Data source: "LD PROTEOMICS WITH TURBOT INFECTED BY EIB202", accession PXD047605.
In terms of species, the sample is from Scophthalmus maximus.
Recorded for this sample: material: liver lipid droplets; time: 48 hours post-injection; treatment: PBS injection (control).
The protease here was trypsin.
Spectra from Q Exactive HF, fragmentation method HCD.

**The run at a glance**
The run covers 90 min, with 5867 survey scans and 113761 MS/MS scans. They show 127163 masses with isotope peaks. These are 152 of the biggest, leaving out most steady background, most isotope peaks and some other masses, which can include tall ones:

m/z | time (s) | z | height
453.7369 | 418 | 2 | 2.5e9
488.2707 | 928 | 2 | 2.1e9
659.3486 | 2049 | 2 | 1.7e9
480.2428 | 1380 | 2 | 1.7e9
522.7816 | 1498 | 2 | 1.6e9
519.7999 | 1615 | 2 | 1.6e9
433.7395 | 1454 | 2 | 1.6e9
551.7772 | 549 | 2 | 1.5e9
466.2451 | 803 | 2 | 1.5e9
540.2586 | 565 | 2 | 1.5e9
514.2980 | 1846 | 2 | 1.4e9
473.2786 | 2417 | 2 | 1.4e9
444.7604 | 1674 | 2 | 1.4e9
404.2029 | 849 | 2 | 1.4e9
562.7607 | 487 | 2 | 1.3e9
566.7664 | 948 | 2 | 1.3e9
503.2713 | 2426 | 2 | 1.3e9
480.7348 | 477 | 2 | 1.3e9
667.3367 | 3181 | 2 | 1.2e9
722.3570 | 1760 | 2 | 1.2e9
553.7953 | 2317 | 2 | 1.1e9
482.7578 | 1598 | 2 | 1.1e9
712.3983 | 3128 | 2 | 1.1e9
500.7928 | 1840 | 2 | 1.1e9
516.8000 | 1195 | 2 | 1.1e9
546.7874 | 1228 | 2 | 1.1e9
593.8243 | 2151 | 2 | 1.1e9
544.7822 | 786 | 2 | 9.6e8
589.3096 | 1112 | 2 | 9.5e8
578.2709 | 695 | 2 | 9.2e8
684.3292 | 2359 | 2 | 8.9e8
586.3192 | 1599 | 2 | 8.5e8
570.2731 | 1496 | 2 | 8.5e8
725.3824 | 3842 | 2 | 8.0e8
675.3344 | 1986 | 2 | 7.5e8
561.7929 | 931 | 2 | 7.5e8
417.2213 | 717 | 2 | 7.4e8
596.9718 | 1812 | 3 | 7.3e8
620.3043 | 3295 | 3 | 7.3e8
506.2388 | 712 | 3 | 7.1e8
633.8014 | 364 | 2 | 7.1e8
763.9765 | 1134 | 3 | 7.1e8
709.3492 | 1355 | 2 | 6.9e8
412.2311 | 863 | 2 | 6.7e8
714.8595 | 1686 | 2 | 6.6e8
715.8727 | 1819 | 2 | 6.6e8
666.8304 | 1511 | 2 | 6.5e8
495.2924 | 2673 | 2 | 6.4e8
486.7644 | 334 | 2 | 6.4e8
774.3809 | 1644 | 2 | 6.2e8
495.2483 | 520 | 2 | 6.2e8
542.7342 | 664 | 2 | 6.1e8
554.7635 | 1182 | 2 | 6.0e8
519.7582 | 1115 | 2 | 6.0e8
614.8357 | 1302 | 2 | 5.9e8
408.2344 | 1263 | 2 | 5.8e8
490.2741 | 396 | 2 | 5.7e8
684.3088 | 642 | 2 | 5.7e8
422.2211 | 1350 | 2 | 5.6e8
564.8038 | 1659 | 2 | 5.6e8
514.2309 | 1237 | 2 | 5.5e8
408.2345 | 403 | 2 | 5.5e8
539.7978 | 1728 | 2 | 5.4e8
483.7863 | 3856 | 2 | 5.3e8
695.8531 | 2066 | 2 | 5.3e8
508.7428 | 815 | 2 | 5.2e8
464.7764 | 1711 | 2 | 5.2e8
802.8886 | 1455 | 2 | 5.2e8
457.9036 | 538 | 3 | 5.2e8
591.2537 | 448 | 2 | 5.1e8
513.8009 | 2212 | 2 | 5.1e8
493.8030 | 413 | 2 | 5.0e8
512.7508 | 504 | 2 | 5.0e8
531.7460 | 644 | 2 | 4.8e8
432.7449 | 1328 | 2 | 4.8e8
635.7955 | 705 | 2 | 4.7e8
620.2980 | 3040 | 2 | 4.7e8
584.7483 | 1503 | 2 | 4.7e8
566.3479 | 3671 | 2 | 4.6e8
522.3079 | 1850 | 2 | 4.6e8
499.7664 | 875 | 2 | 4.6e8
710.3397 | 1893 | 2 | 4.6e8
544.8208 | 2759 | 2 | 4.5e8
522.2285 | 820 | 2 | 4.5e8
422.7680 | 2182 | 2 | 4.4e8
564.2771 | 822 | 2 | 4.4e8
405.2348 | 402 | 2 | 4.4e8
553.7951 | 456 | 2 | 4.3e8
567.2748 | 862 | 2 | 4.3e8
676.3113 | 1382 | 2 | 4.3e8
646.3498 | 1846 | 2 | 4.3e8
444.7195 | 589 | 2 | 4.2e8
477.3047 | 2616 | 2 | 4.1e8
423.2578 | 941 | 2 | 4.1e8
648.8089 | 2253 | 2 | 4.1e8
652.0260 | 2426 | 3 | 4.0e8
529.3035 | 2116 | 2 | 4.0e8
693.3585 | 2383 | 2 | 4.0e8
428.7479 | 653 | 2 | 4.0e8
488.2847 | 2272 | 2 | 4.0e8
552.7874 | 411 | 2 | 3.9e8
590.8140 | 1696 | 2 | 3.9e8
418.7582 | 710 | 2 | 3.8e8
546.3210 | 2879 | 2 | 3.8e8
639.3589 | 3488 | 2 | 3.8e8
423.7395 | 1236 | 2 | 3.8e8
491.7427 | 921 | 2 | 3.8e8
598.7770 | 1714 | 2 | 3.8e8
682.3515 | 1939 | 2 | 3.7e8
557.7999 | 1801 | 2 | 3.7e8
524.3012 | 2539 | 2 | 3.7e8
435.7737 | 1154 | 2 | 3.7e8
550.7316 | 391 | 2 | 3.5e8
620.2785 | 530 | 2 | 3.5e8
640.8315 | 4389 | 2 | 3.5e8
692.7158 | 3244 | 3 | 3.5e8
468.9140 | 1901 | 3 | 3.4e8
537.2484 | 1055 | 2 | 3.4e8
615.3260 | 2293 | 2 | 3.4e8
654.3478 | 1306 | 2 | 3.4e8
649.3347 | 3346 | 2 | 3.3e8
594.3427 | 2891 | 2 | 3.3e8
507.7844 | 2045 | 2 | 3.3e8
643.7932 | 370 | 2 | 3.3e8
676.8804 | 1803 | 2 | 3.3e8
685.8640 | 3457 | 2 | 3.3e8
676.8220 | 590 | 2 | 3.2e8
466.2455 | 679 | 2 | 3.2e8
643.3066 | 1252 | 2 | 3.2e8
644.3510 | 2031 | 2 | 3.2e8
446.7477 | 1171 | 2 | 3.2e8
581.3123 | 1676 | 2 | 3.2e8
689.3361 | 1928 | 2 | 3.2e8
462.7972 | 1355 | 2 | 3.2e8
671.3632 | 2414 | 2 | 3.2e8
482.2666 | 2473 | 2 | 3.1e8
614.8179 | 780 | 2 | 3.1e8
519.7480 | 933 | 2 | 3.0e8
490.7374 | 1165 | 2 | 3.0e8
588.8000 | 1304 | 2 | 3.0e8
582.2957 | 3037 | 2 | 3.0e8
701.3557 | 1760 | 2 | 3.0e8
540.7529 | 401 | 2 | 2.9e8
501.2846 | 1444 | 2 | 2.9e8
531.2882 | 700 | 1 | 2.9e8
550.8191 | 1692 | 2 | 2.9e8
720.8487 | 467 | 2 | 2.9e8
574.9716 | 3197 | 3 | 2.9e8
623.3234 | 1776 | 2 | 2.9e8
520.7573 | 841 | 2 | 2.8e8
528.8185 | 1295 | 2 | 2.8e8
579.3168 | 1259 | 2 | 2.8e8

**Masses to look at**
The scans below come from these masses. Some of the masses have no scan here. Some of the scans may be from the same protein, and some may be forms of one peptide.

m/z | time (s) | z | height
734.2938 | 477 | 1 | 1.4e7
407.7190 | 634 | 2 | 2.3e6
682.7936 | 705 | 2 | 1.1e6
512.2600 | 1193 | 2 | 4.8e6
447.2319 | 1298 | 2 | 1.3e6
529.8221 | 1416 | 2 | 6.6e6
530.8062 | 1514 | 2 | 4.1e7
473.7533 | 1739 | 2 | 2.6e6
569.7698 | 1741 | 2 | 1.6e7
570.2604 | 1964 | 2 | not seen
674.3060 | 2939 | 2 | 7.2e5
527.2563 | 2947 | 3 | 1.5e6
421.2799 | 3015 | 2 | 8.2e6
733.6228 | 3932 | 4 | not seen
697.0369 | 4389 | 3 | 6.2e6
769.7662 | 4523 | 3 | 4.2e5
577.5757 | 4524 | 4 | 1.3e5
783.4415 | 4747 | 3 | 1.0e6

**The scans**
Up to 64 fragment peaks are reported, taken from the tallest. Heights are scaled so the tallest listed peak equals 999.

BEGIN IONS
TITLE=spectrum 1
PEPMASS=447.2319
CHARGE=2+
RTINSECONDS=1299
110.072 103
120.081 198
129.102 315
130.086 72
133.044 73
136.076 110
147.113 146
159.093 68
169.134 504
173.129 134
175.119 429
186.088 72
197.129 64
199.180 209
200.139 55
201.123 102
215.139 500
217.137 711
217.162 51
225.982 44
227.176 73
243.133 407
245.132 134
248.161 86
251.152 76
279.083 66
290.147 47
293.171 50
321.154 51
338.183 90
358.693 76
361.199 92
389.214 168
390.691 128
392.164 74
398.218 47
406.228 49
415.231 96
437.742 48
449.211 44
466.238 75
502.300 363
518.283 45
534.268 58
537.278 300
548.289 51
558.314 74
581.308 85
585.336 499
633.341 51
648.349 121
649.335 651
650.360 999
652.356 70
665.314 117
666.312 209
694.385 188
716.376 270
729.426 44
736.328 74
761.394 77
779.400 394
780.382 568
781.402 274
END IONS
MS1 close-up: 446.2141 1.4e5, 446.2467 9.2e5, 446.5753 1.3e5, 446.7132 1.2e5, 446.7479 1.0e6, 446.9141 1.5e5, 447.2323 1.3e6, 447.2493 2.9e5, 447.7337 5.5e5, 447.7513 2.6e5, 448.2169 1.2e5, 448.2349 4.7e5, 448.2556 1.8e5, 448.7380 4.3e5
Identified fragments:
- 175.119: y1
- 290.147: y2
- 389.214: y3
- 502.300: y4
- 649.335: y5
- 780.382: y6
- 390.691: y6++
- 245.132: b2
- 392.164: b3
- 585.336: y5-CH4SO
- 716.376: y6-CH4SO
- 358.693: y6-CH4SO++
- 217.137: a2
- 415.231: precursor-CH4SO++
Likeliest peptide: IMM[Oxidation]LVDR
Confidence: uncertain
Runners-up: LMM[Oxidation]LQNK (uncertain)
The evidence is split between these peptides.
Protein: Proteasome activator complex subunit 2 (PSME2, A0A2U9CWL0), if the peptide is right

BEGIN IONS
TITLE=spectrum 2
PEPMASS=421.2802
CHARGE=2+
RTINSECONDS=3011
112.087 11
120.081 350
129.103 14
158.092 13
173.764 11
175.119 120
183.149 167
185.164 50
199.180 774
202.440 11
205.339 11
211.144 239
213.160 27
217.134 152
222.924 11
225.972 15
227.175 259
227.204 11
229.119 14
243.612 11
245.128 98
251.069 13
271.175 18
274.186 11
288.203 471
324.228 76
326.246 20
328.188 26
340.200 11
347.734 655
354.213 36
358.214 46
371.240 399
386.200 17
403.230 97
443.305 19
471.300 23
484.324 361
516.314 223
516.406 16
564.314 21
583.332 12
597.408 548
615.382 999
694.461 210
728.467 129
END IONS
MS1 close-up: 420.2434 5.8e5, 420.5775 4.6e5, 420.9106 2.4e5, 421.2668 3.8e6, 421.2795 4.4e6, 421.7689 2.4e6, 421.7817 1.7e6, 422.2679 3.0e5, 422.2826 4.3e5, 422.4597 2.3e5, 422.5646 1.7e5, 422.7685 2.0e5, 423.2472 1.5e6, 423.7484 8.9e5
Identified fragments:
- 175.119: y1
- 288.203: y2
- 403.230: y3
- 516.314: y4
- 615.382: y5
- 728.467: y6
- 227.175: b2
- 326.246: b3
- 158.092: y1-NH3
- 271.175: y2-NH3
- 386.200: y3-NH3
- 199.180: a2
- 185.164: int. IV-CO
- 213.160: int. IV
- 229.119: int. LD
- 328.188: int. VLD
- 112.087: imm R-NH3
Likeliest peptide: LIVLDLR
Confidence: probable
Protein: Proteasome activator complex subunit 2 (PSME2, A0A2U9CWL0)
Looks chimeric with: FPLIPVR, charge 2, m/z 421.27; its peaks: b2 245.128, y2 274.186, b3 358.214, y3 371.240, b4 471.300, y4 484.324, y5 597.408, y6 694.461

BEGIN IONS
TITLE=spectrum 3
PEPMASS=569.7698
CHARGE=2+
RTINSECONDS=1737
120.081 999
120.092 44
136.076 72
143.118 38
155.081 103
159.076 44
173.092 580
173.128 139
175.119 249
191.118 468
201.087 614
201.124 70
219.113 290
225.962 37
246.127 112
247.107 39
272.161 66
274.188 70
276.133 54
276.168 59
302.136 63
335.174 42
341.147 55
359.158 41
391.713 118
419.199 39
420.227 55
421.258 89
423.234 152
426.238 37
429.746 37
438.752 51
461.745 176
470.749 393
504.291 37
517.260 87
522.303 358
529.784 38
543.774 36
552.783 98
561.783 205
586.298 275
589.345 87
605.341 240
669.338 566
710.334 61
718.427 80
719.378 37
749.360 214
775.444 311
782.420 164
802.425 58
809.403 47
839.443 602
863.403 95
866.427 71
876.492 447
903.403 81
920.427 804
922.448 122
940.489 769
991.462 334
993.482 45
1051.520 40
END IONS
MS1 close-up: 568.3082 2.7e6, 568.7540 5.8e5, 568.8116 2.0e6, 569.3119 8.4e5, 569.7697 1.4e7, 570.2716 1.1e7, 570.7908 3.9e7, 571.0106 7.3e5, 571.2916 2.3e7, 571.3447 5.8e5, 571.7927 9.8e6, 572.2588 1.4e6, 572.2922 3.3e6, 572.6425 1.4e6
Identified fragments:
- 175.119: y1
- 276.168: y2
- 423.234: y3
- 586.298: y4
- 749.360: y5
- 863.403: y6
- 920.427: y7
- 991.462: y8
- 219.113: b2
- 276.133: b3
- 903.403: y7-NH3
- 191.118: a2
- 120.081: imm F
- 136.076: imm Y
Likeliest peptide: FAGNYYFTR
Confidence: secure
Protein: non-specific serine/threonine protein kinase (SMAX5B_022289, A0A2U9C449)

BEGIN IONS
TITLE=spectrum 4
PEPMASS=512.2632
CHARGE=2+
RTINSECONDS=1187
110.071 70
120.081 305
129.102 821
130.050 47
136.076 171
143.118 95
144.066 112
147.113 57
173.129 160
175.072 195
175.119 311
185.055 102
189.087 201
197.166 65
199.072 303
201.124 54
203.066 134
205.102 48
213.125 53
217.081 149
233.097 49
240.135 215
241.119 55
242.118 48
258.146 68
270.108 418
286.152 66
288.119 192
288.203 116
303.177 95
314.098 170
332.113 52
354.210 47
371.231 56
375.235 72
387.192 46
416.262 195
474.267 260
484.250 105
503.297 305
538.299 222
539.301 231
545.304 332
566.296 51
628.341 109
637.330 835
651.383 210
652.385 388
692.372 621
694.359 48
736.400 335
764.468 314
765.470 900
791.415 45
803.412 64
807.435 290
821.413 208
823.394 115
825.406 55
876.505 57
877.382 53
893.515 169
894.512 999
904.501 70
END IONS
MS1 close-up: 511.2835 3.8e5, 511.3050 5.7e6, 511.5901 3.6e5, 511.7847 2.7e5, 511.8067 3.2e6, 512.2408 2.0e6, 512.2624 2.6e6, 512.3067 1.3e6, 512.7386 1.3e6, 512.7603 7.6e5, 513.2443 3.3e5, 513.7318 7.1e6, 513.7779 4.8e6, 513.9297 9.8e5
Identified fragments:
- 175.119: y1
- 288.203: y2
- 474.267: y4
- 637.330: y5
- 736.400: y6
- 807.435: y7
- 217.081: b2
- 288.119: b3
- 387.192: b4
- 199.072: b2-H2O
- 270.108: b3-H2O
- 189.087: a2
- 136.076: imm Y
Likeliest peptide: DTAVYGELR
Confidence: probable
Protein: Proteasome activator complex subunit 2 (PSME2, A0A2U9CWL0)
Looks chimeric with: KELLYSIR, charge 2, m/z 511.31; its peaks: b2 258.146, b3 371.231, y3 375.235, y4 538.299, y5 651.383, y6 764.468

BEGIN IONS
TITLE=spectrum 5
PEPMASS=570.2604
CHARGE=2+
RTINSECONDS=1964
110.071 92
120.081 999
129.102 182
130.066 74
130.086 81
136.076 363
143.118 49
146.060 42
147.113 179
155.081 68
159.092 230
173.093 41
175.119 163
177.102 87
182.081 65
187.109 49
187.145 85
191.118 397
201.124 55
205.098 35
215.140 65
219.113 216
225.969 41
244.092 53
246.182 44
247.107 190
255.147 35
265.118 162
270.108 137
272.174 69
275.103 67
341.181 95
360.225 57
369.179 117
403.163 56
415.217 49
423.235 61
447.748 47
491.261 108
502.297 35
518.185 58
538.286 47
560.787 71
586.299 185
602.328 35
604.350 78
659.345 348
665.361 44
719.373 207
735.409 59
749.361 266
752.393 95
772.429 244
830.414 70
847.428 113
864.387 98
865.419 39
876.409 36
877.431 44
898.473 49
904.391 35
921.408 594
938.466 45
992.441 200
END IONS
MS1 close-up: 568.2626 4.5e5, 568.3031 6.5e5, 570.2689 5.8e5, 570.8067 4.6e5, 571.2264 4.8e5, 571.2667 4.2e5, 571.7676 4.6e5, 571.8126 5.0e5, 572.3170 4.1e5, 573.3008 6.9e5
Relative to scan 3, the neutral mass is about 0.98 Da heavier. Recurring here: scan 3's b2, y1, y3, y4 and y5. Moved by the same mass: that scan's y6 to 864.387, y7 to 921.408, y8 to 992.441.
Identified fragments:
- 175.119: y1
- 423.235: y3
- 586.299: y4
- 749.361: y5
- 864.387: y6
- 921.408: y7
- 992.441: y8
- 219.113: b2
- 904.391: y7-NH3
- 191.118: a2
- 244.092: int. AGN[Deamidated]
- 120.081: imm F
- 136.076: imm Y
Likeliest peptide: FAGN[Deamidated]YYFTR
Confidence: secure
Protein: non-specific serine/threonine protein kinase (SMAX5B_022289, A0A2U9C449)

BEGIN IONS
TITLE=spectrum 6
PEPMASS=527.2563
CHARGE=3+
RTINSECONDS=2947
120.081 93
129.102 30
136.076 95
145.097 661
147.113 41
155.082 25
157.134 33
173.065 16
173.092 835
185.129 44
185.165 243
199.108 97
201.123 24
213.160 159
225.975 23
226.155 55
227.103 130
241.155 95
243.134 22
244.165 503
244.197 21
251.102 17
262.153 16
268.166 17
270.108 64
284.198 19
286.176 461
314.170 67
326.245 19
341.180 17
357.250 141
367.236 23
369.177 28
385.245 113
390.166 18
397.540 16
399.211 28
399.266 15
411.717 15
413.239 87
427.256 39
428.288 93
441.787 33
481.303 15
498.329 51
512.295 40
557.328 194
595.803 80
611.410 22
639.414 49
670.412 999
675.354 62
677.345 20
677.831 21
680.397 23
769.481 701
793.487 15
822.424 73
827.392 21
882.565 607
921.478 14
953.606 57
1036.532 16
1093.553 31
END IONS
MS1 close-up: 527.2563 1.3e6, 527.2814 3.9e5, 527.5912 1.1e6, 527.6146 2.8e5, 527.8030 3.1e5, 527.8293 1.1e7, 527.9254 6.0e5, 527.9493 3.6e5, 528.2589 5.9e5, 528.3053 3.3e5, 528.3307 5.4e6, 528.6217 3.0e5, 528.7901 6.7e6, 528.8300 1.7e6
Identified fragments: none
Likeliest peptide: no confident match
Some peaks fit a peptide that may have been co-isolated: TALVLEALPK, charge 2, m/z 527.83; its peaks: y1 147.113, b2 173.092, y2 244.165, b3 286.176, y3 357.250, b4 385.245, y4 428.288, b5 498.329, y5 557.328, y6 670.412, y7 769.481, y8 882.565, y9 953.606

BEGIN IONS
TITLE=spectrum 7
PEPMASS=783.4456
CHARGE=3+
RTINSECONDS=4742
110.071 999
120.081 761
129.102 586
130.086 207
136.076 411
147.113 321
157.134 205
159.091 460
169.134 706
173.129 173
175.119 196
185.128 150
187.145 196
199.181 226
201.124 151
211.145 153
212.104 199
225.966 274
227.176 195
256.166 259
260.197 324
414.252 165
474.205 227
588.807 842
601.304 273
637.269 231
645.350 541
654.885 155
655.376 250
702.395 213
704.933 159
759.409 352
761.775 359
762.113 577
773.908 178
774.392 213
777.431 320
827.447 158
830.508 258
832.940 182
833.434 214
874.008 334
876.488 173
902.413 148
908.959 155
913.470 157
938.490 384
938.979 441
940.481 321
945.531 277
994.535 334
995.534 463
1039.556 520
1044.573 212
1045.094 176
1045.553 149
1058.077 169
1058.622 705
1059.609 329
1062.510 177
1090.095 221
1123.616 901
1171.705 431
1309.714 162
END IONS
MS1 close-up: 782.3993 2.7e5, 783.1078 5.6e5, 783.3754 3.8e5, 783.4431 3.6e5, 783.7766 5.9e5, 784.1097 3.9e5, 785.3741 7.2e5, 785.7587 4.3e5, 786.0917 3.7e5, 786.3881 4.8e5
Identified fragments:
- 147.113: y1
- 260.197: y2
- 830.508: y7
- 945.531: y8
- 1058.622: y9
- 1171.705: y10
- 654.885: y11++
- 874.008: y15++
- 702.395: b12++
- 833.434: b14++
- 938.979: b16++
- 995.534: b17++
- 129.102: y1-H2O
- 130.086: y1-NH3
- 1044.573: y18-H2O++
- 777.431: precursor-H2O+++
- 110.071: imm H
- 120.081: imm F
Likeliest peptide: [Carbamidomethyl]-KGMLDPLEVHLLDFPNIVIK
Confidence: outside chance
Runners-up: KGMLD[Carbamidomethyl]PLEVHLLDFPNIVIK (outside chance); KGM[Carbamidomethyl]LDPLEVHLLDFPNIVIK (outside chance)
The peaks do not settle the modification site.
Protein: Pre-mRNA-processing-splicing factor 8 (SMAX5B_013355, A0A2U9B535), if the peptide is right

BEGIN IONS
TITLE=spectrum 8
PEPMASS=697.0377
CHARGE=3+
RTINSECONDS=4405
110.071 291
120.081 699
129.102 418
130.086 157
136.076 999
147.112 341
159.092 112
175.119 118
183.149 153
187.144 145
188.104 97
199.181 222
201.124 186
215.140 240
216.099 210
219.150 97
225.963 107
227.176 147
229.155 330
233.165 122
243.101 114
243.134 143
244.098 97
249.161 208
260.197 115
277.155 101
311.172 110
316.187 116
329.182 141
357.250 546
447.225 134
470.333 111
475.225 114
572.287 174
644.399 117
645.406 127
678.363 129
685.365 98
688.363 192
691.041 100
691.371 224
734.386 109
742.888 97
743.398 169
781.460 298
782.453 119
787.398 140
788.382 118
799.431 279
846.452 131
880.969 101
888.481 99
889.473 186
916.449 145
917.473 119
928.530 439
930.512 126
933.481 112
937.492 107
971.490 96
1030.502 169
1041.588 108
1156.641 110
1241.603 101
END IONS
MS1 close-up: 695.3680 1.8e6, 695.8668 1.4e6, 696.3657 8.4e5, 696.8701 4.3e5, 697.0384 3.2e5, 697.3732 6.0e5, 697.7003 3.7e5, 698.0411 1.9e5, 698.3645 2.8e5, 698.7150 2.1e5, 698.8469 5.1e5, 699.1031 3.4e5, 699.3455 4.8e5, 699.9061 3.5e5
Identified fragments:
- 147.112: y1
- 260.197: y2
- 357.250: y3
- 470.333: y4
- 781.460: y7
- 928.530: y8
- 1041.588: y9
- 678.363: y12++
- 742.888: y13++
- 799.431: y14++
- 880.969: y15++
- 937.492: y16++
- 216.099: b2
- 329.182: b3
- 734.386: b6
- 129.102: y1-H2O
- 130.086: y1-NH3
- 311.172: b3-H2O
- 475.225: b4-NH3
- 787.398: b7-H2O
- 788.382: b7-NH3
- 916.449: b8-H2O
- 1030.502: b9-H2O
- 188.104: a2
- 691.041: precursor-H2O+++
- 691.371: precursor-NH3+++
- 201.124: int. SL
- 215.140: int. LE-CO
- 243.134: int. LE
- 249.161: int. LY-CO
- 277.155: int. LY
- 110.071: imm H
- 120.081: imm F
- 136.076: imm Y
Likeliest peptide: QSLYLEAENLFSSHIPLK
Confidence: secure
Protein: Proteasome activator complex subunit 2 (PSME2, A0A2U9CWL0)

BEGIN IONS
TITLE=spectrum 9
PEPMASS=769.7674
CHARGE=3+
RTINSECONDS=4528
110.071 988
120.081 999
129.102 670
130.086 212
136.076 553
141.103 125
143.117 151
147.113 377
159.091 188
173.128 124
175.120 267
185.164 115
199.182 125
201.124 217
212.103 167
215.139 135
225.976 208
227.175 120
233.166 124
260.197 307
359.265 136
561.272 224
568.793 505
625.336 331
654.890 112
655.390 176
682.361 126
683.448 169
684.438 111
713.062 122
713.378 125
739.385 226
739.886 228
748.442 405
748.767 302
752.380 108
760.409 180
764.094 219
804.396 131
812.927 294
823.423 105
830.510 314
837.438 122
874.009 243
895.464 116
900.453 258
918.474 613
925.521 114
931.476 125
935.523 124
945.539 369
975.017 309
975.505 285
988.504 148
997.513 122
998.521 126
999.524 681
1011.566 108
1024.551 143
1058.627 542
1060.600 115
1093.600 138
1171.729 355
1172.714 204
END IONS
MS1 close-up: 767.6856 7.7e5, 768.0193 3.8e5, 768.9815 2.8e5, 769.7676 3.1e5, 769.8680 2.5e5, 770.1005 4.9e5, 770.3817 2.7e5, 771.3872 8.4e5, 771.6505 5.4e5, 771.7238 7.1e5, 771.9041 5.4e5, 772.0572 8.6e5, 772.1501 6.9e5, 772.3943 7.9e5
Identified fragments:
- 147.113: y1
- 260.197: y2
- 359.265: y3
- 683.448: y6
- 830.510: y7
- 945.539: y8
- 1058.627: y9
- 654.890: y11++
- 874.009: y15++
- 561.272: b5
- 900.453: b8
- 999.524: b9
- 568.793: b10++
- 625.336: b11++
- 739.385: b13++
- 812.927: b14++
- 918.474: b16++
- 975.017: b17++
- 1024.551: b18++
- 129.102: y1-H2O
- 130.086: y1-NH3
- 935.523: b9-CH4SO
- 764.094: precursor-NH3+++
- 199.182: int. LL-CO
- 212.103: int. PN
- 227.175: int. LL
- 110.071: imm H
- 120.081: imm F
- 655.390: y11++ isotope
- 739.886: b13++ isotope
Likeliest peptide: KGM[Oxidation]LDPLEVHLLDFPNIVIK
Confidence: secure
Protein: Pre-mRNA-processing-splicing factor 8 (SMAX5B_013355, A0A2U9B535)

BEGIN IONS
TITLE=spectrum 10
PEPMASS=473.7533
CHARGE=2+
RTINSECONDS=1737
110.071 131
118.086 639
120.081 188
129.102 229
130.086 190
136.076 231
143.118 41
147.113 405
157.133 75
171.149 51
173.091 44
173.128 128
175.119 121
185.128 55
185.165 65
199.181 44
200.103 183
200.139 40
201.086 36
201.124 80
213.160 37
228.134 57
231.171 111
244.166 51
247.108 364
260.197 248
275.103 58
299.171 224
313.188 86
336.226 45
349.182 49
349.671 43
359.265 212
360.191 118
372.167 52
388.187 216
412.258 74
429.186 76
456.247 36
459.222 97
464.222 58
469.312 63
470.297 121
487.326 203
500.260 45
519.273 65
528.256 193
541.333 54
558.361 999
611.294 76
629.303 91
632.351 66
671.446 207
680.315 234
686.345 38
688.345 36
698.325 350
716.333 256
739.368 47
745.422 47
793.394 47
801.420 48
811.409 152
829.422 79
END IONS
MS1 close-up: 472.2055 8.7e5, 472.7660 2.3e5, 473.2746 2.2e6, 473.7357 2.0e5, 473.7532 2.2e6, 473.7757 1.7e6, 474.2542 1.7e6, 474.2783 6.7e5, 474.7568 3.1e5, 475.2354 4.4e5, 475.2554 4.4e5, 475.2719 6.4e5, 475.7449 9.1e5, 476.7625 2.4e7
Identified fragments:
- 118.086: y1
- 231.171: y2
- 372.167: b3
- 429.186: b4
- 528.256: b5
- 629.303: b6
- 716.333: b7
- 829.422: b8
- 213.160: y2-H2O
- 611.294: b6-H2O
- 698.325: b7-H2O
- 349.671: b7-H2O++
- 811.409: b8-H2O
- 500.260: a5
- 688.345: a7
- 801.420: a8
- 110.071: imm H
- 120.081: imm F
Likeliest peptide: FSHGVTSLV
Confidence: secure
Protein: CHCH domain-containing protein (F2P81_010819, A0A6A4SYU7)

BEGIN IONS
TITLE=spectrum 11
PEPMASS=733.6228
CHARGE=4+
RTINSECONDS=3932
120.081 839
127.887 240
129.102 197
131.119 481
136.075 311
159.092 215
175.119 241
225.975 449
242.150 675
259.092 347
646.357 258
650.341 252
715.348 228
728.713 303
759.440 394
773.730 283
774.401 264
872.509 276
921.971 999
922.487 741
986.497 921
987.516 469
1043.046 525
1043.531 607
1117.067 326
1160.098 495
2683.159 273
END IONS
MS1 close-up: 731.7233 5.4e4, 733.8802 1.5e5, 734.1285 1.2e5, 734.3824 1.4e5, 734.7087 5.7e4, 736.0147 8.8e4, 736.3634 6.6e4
Identified fragments:
- 175.119: y1
- 646.357: y5
- 759.440: y6
- 872.509: y7
- 921.971: y16++
- 986.497: y17++
- 1043.046: y18++
- 1160.098: y20++
- 773.730: y20+++
- 242.150: b2
- 259.092: int. EE
- 120.081: imm F
Likeliest peptide: LQEEISFLEGAENHPDHLILTLEQR
Confidence: probable
Protein: non-specific serine/threonine protein kinase (F2P81_014483, A0A6A4SDF5)

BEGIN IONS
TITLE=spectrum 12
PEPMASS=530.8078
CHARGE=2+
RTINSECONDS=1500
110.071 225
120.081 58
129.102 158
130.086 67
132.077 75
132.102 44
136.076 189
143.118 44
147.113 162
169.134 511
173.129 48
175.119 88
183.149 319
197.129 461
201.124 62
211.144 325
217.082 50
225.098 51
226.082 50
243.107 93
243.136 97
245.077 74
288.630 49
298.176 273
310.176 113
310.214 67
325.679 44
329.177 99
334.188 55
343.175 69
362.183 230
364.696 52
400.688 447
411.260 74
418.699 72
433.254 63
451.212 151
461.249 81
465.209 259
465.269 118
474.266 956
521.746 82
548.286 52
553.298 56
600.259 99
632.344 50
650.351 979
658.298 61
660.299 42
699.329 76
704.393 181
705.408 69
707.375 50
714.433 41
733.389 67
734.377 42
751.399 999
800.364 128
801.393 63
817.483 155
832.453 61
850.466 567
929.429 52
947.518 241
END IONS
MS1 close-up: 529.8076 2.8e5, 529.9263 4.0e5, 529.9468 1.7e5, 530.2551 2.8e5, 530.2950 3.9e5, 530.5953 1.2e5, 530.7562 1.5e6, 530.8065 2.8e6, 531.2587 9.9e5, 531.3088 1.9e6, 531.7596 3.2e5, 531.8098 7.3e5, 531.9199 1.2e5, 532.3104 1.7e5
Identified fragments:
- 147.113: y1
- 310.176: y2
- 553.298: y5
- 650.351: y6
- 325.679: y6++
- 751.399: y7
- 850.466: y8
- 947.518: y9
- 474.266: y9++
- 211.144: b2
- 310.214: b3
- 411.260: b4
- 129.102: y1-H2O
- 130.086: y1-NH3
- 632.344: y6-H2O
- 733.389: y7-H2O
- 734.377: y7-NH3
- 832.453: y8-H2O
- 183.149: a2
- 169.134: int. PV-CO
- 173.129: int. VT-CO
- 197.129: int. PV
- 201.124: int. VT
- 298.176: int. PVT
- 136.076: imm Y
Likeliest peptide: LPVTPGSVYK
Confidence: secure
Protein: non-specific serine/threonine protein kinase (SMAX5B_022289, A0A2U9C449)

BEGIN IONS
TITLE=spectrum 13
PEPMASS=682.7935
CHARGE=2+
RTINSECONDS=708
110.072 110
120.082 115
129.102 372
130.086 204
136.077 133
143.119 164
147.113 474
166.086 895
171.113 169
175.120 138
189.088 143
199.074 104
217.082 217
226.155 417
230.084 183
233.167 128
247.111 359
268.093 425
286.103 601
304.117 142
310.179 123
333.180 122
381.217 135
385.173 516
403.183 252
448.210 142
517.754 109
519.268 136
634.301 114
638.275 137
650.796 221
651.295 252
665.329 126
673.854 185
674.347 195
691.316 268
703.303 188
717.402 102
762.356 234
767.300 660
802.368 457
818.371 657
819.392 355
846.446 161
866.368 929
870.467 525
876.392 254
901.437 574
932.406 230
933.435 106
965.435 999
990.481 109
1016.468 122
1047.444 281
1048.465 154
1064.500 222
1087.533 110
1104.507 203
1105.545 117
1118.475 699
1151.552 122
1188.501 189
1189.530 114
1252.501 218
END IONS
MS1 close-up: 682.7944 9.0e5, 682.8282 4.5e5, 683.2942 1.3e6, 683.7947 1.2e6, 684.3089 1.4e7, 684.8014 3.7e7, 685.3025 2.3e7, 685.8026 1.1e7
Identified fragments:
- 147.113: y1
- 333.180: y3
- 448.210: y4
- 818.371: y7
- 932.406: y8
- 1047.444: y9
- 1118.475: y10
- 247.111: b2
- 129.102: y1-H2O
- 130.086: y1-NH3
- 703.303: y6-H2O
- 650.796: precursor-CH4SO++
- 651.295: precursor-CH4SO++ isotope
Likeliest peptide: VM[Oxidation]ADNPSWDGEK
Confidence: secure
Protein: Pre-mRNA-processing-splicing factor 8 (SMAX5B_013355, A0A2U9B535)

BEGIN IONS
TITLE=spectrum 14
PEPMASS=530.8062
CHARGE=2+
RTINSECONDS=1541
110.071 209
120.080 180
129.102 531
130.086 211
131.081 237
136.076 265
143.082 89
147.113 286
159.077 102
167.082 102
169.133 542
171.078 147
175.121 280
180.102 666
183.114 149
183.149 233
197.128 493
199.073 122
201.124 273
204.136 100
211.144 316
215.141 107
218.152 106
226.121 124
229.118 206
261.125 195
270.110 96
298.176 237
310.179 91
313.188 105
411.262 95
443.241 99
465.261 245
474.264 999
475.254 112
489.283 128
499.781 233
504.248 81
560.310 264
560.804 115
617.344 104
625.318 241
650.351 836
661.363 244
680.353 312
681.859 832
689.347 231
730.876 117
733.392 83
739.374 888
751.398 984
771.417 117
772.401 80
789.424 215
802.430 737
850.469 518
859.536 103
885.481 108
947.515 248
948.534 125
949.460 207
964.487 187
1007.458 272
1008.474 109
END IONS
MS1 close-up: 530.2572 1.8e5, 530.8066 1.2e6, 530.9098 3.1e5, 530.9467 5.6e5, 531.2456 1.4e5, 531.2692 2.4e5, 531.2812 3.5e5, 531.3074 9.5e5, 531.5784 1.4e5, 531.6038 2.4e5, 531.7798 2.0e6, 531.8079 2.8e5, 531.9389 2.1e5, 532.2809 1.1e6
Same precursor as scan 12. The peaks in common include scan 12's b4, y1, y2, y6, y7, y8, y9 and y9++.
Identified fragments:
- 147.113: y1
- 310.179: y2
- 650.351: y6
- 751.398: y7
- 850.469: y8
- 947.515: y9
- 474.264: y9++
- 211.144: b2
- 411.262: b4
- 129.102: y1-H2O
- 130.086: y1-NH3
- 733.392: y7-H2O
- 465.261: y9-H2O++
- 183.149: a2
- 298.176: int. PVT
- 504.248: int. PGSVY
- 136.076: imm Y
Likeliest peptide: LPVTPGSVYK
Confidence: secure
Protein: non-specific serine/threonine protein kinase (SMAX5B_022289, A0A2U9C449)

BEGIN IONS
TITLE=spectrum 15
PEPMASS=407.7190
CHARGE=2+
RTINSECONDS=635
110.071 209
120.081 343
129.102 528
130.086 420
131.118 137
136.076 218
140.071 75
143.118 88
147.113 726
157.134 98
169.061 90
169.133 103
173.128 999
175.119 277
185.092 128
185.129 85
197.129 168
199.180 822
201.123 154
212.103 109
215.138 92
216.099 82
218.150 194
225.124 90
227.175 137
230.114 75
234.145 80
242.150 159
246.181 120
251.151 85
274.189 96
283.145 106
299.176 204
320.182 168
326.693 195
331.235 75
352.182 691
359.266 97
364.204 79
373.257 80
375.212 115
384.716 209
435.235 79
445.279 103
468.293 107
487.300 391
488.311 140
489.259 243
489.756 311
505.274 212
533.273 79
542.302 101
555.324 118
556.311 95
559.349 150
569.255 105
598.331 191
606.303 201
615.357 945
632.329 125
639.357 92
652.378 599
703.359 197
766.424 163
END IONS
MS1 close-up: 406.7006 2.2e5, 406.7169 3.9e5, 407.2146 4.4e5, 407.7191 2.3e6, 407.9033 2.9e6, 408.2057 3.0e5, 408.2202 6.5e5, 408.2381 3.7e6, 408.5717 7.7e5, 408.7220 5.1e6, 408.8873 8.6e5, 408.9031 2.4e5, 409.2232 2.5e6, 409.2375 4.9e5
Identified fragments:
- 147.113: y1
- 359.266: y3
- 488.311: y4
- 129.102: y1-H2O
- 130.086: y1-NH3
- 212.103: a2
Likeliest peptide: [Gln->pyro-Glu]-QQSEVLK
Confidence: uncertain
Protein: Uncharacterized protein (F2P81_002429, A0A6A4TQN3), if the peptide is right

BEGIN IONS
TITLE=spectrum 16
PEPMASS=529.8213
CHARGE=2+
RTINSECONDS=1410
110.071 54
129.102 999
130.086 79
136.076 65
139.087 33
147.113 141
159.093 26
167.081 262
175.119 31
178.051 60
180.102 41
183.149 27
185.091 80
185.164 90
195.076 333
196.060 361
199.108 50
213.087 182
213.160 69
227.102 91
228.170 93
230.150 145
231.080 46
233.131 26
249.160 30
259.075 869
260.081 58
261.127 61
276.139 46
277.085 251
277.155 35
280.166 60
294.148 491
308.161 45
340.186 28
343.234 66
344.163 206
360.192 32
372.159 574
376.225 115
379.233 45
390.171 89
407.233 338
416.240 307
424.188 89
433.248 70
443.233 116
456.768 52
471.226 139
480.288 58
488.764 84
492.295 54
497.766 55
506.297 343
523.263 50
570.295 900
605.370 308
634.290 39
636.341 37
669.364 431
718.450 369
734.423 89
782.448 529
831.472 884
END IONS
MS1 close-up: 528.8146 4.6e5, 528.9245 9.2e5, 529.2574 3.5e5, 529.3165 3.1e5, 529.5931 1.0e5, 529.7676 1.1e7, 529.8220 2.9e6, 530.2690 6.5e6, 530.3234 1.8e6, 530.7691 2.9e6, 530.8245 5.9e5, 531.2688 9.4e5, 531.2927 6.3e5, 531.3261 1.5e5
Identified fragments:
- 175.119: y1
- 492.295: y4
- 605.370: y5
- 734.423: y6
- 831.472: y7
- 416.240: y7++
- 480.288: y8++
- 228.170: b2
- 407.233: y7-H2O++
Likeliest peptide: VKPEIVAFR
Confidence: secure
Protein: Proteasome activator complex subunit 2 (PSME2, A0A2U9CWL0)
Looks chimeric with: EM[Oxidation]LVYIM[Oxidation]K, charge 2, m/z 529.77; its peaks: y1 147.113, b2 277.085, y2 294.148, b3 390.171, y4 570.295, y5 669.364, y6 782.448

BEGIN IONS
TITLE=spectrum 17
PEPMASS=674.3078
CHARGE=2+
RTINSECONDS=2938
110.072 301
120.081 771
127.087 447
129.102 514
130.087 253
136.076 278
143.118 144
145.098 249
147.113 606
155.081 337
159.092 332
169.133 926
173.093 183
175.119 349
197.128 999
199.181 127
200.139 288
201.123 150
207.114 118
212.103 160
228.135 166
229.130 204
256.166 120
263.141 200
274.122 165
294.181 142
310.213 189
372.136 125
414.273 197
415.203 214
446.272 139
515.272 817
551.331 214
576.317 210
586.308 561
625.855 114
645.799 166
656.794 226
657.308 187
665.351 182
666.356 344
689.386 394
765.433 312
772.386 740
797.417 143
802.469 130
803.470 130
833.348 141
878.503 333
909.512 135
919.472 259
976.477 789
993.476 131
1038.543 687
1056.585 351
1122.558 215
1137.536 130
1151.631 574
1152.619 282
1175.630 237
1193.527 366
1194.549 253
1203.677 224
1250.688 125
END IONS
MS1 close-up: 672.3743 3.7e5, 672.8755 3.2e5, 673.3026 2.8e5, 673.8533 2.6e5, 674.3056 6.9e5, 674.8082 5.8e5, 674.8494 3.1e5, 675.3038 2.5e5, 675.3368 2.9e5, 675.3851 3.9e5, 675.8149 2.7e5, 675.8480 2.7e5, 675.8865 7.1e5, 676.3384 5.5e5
Identified fragments:
- 175.119: y1
- 515.272: y4
- 586.308: y5
- 772.386: y6
- 919.472: y7
- 976.477: y8
- 1193.527: y10
- 645.799: y11++
- 155.081: b2
- 212.103: b3
- 372.136: b4
- 833.348: b8
- 127.087: a2
- 120.081: imm F
- 159.092: imm W
Likeliest peptide: GPGC[Carbamidomethyl]GFWAPGWR
Confidence: secure
Protein: Pre-mRNA-processing-splicing factor 8 (SMAX5B_013355, A0A2U9B535)

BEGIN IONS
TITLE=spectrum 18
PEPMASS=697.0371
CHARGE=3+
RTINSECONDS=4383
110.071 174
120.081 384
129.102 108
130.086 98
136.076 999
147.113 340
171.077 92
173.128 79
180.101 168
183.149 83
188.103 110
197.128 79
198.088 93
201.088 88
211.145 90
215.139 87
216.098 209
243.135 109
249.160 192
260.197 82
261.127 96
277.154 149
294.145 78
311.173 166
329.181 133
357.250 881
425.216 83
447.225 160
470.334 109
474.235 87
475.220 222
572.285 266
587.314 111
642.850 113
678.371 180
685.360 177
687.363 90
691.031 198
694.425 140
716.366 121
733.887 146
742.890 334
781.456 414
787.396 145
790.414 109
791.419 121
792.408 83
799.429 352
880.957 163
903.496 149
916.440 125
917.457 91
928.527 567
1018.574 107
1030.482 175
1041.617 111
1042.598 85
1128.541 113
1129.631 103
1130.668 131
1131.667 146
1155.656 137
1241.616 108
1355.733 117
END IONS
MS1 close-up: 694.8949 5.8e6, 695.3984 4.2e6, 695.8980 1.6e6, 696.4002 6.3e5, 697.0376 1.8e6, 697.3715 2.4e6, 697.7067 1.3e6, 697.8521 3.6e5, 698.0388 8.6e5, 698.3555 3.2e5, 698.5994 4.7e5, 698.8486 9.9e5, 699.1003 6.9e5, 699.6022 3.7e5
Same precursor as scan 8 and at about the same time. Shared peaks include that scan's y3, y4, y7, y8, y12++, y13++, y14++ and y15++.
Identified fragments:
- 147.113: y1
- 260.197: y2
- 357.250: y3
- 470.334: y4
- 694.425: y6
- 781.456: y7
- 928.527: y8
- 1041.617: y9
- 1155.656: y10
- 642.850: y11++
- 1355.733: y12
- 678.371: y12++
- 742.890: y13++
- 799.429: y14++
- 880.957: y15++
- 216.098: b2
- 329.181: b3
- 129.102: y1-H2O
- 130.086: y1-NH3
- 733.887: y13-H2O++
- 198.088: b2-H2O
- 311.173: b3-H2O
- 474.235: b4-H2O
- 475.220: b4-NH3
- 587.314: b5-H2O
- 716.366: b6-H2O
- 787.396: b7-H2O
- 916.440: b8-H2O
- 1030.482: b9-H2O
- 188.103: a2
- 691.031: precursor-H2O+++
- 183.149: int. IP-CO
- 201.088: int. EA
- 211.145: int. IP
- 215.139: int. LE-CO
- 243.135: int. LE
- 249.160: int. LY-CO
- 277.154: int. LY
- 425.216: int. SSHI
- 110.071: imm H
- 120.081: imm F
- 136.076: imm Y
Likeliest peptide: QSLYLEAENLFSSHIPLK
Confidence: secure
Protein: Proteasome activator complex subunit 2 (PSME2, A0A2U9CWL0)

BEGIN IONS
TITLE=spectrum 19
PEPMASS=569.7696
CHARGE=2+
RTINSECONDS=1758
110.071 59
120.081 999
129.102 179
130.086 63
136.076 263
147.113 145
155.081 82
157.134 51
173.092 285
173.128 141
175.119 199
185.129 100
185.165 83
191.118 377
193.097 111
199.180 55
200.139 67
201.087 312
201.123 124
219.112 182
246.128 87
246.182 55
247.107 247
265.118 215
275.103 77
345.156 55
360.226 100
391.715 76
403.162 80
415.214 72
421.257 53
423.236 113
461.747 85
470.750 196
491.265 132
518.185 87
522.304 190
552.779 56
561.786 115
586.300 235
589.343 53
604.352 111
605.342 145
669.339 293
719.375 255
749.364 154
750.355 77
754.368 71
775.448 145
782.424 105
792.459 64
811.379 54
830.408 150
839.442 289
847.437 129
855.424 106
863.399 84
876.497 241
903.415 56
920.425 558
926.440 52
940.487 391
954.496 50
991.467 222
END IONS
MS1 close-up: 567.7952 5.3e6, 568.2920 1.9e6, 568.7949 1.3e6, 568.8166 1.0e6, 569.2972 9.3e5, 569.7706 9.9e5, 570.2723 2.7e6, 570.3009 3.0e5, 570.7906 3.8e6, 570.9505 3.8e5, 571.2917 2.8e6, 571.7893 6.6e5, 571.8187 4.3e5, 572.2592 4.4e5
Same precursor as scan 3 and at about the same time. Recurring here: scan 3's b2, y1, y3, y4, y5, y6, y7 and y8.
Identified fragments:
- 175.119: y1
- 423.236: y3
- 586.300: y4
- 749.364: y5
- 863.399: y6
- 920.425: y7
- 991.467: y8
- 219.112: b2
- 191.118: a2
- 120.081: imm F
- 136.076: imm Y
Likeliest peptide: FAGNYYFTR
Confidence: secure
Protein: non-specific serine/threonine protein kinase (SMAX5B_022289, A0A2U9C449)

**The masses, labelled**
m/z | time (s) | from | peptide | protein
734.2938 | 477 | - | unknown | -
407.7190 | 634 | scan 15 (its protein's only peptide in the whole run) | [Gln->pyro-Glu]-QQSEVLK (only a guess) | Uncharacterized protein (A0A6A4TQN3), if the peptide is right (rests on one peptide)
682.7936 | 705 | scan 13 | VM[Oxidation]ADNPSWDGEK | Pre-mRNA-processing-splicing factor 8 (A0A2U9B535)
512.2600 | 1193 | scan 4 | DTAVYGELR | PSME2
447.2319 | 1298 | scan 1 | IMM[Oxidation]LVDR (only a guess) | PSME2, if the peptide is right
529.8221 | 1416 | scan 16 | VKPEIVAFR | PSME2
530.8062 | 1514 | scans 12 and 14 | LPVTPGSVYK | non-specific serine/threonine protein kinase (A0A2U9C449)
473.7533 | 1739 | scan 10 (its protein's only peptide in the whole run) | FSHGVTSLV | CHCH domain-containing protein (A0A6A4SYU7) (rests on one peptide)
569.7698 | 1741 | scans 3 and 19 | FAGNYYFTR | non-specific serine/threonine protein kinase (A0A2U9C449)
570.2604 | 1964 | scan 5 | FAGN[Deamidated]YYFTR | non-specific serine/threonine protein kinase (A0A2U9C449)
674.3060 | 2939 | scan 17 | GPGC[Carbamidomethyl]GFWAPGWR | Pre-mRNA-processing-splicing factor 8 (A0A2U9B535)
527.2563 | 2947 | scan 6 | unknown | -
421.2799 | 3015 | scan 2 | LIVLDLR | PSME2
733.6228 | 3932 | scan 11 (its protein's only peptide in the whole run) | LQEEISFLEGAENHPDHLILTLEQR | non-specific serine/threonine protein kinase (A0A6A4SDF5) (rests on one peptide)
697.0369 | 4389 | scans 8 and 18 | QSLYLEAENLFSSHIPLK | PSME2
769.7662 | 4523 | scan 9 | KGM[Oxidation]LDPLEVHLLDFPNIVIK | Pre-mRNA-processing-splicing factor 8 (A0A2U9B535)
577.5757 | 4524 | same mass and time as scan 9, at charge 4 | KGM[Oxidation]LDPLEVHLLDFPNIVIK | Pre-mRNA-processing-splicing factor 8 (A0A2U9B535)
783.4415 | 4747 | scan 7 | [Carbamidomethyl]-KGMLDPLEVHLLDFPNIVIK (only a guess) | Pre-mRNA-processing-splicing factor 8 (A0A2U9B535), if the peptide is right

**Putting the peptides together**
- Scans 2, 4, 8, 16 and 18: 4 peptides of Proteasome activator complex subunit 2 (PSME2, A0A2U9CWL0). These scans cover residues 22-39, 114-122 and 202-217 of its 246 residues. Scan 1 may belong here too.
- Scans 3, 5, 12, 14 and 19: 2 peptides of non-specific serine/threonine protein kinase (SMAX5B_022289, A0A2U9C449). These scans cover residues 1366-1374 and 1405-1414 of its 1422 residues.
- Scans 9, 13 and 17: 3 peptides of Pre-mRNA-processing-splicing factor 8 (SMAX5B_013355, A0A2U9B535). These scans cover residues 627-638, 1869-1888 and 2202-2213 of its 2338 residues. Scan 7 may belong here too.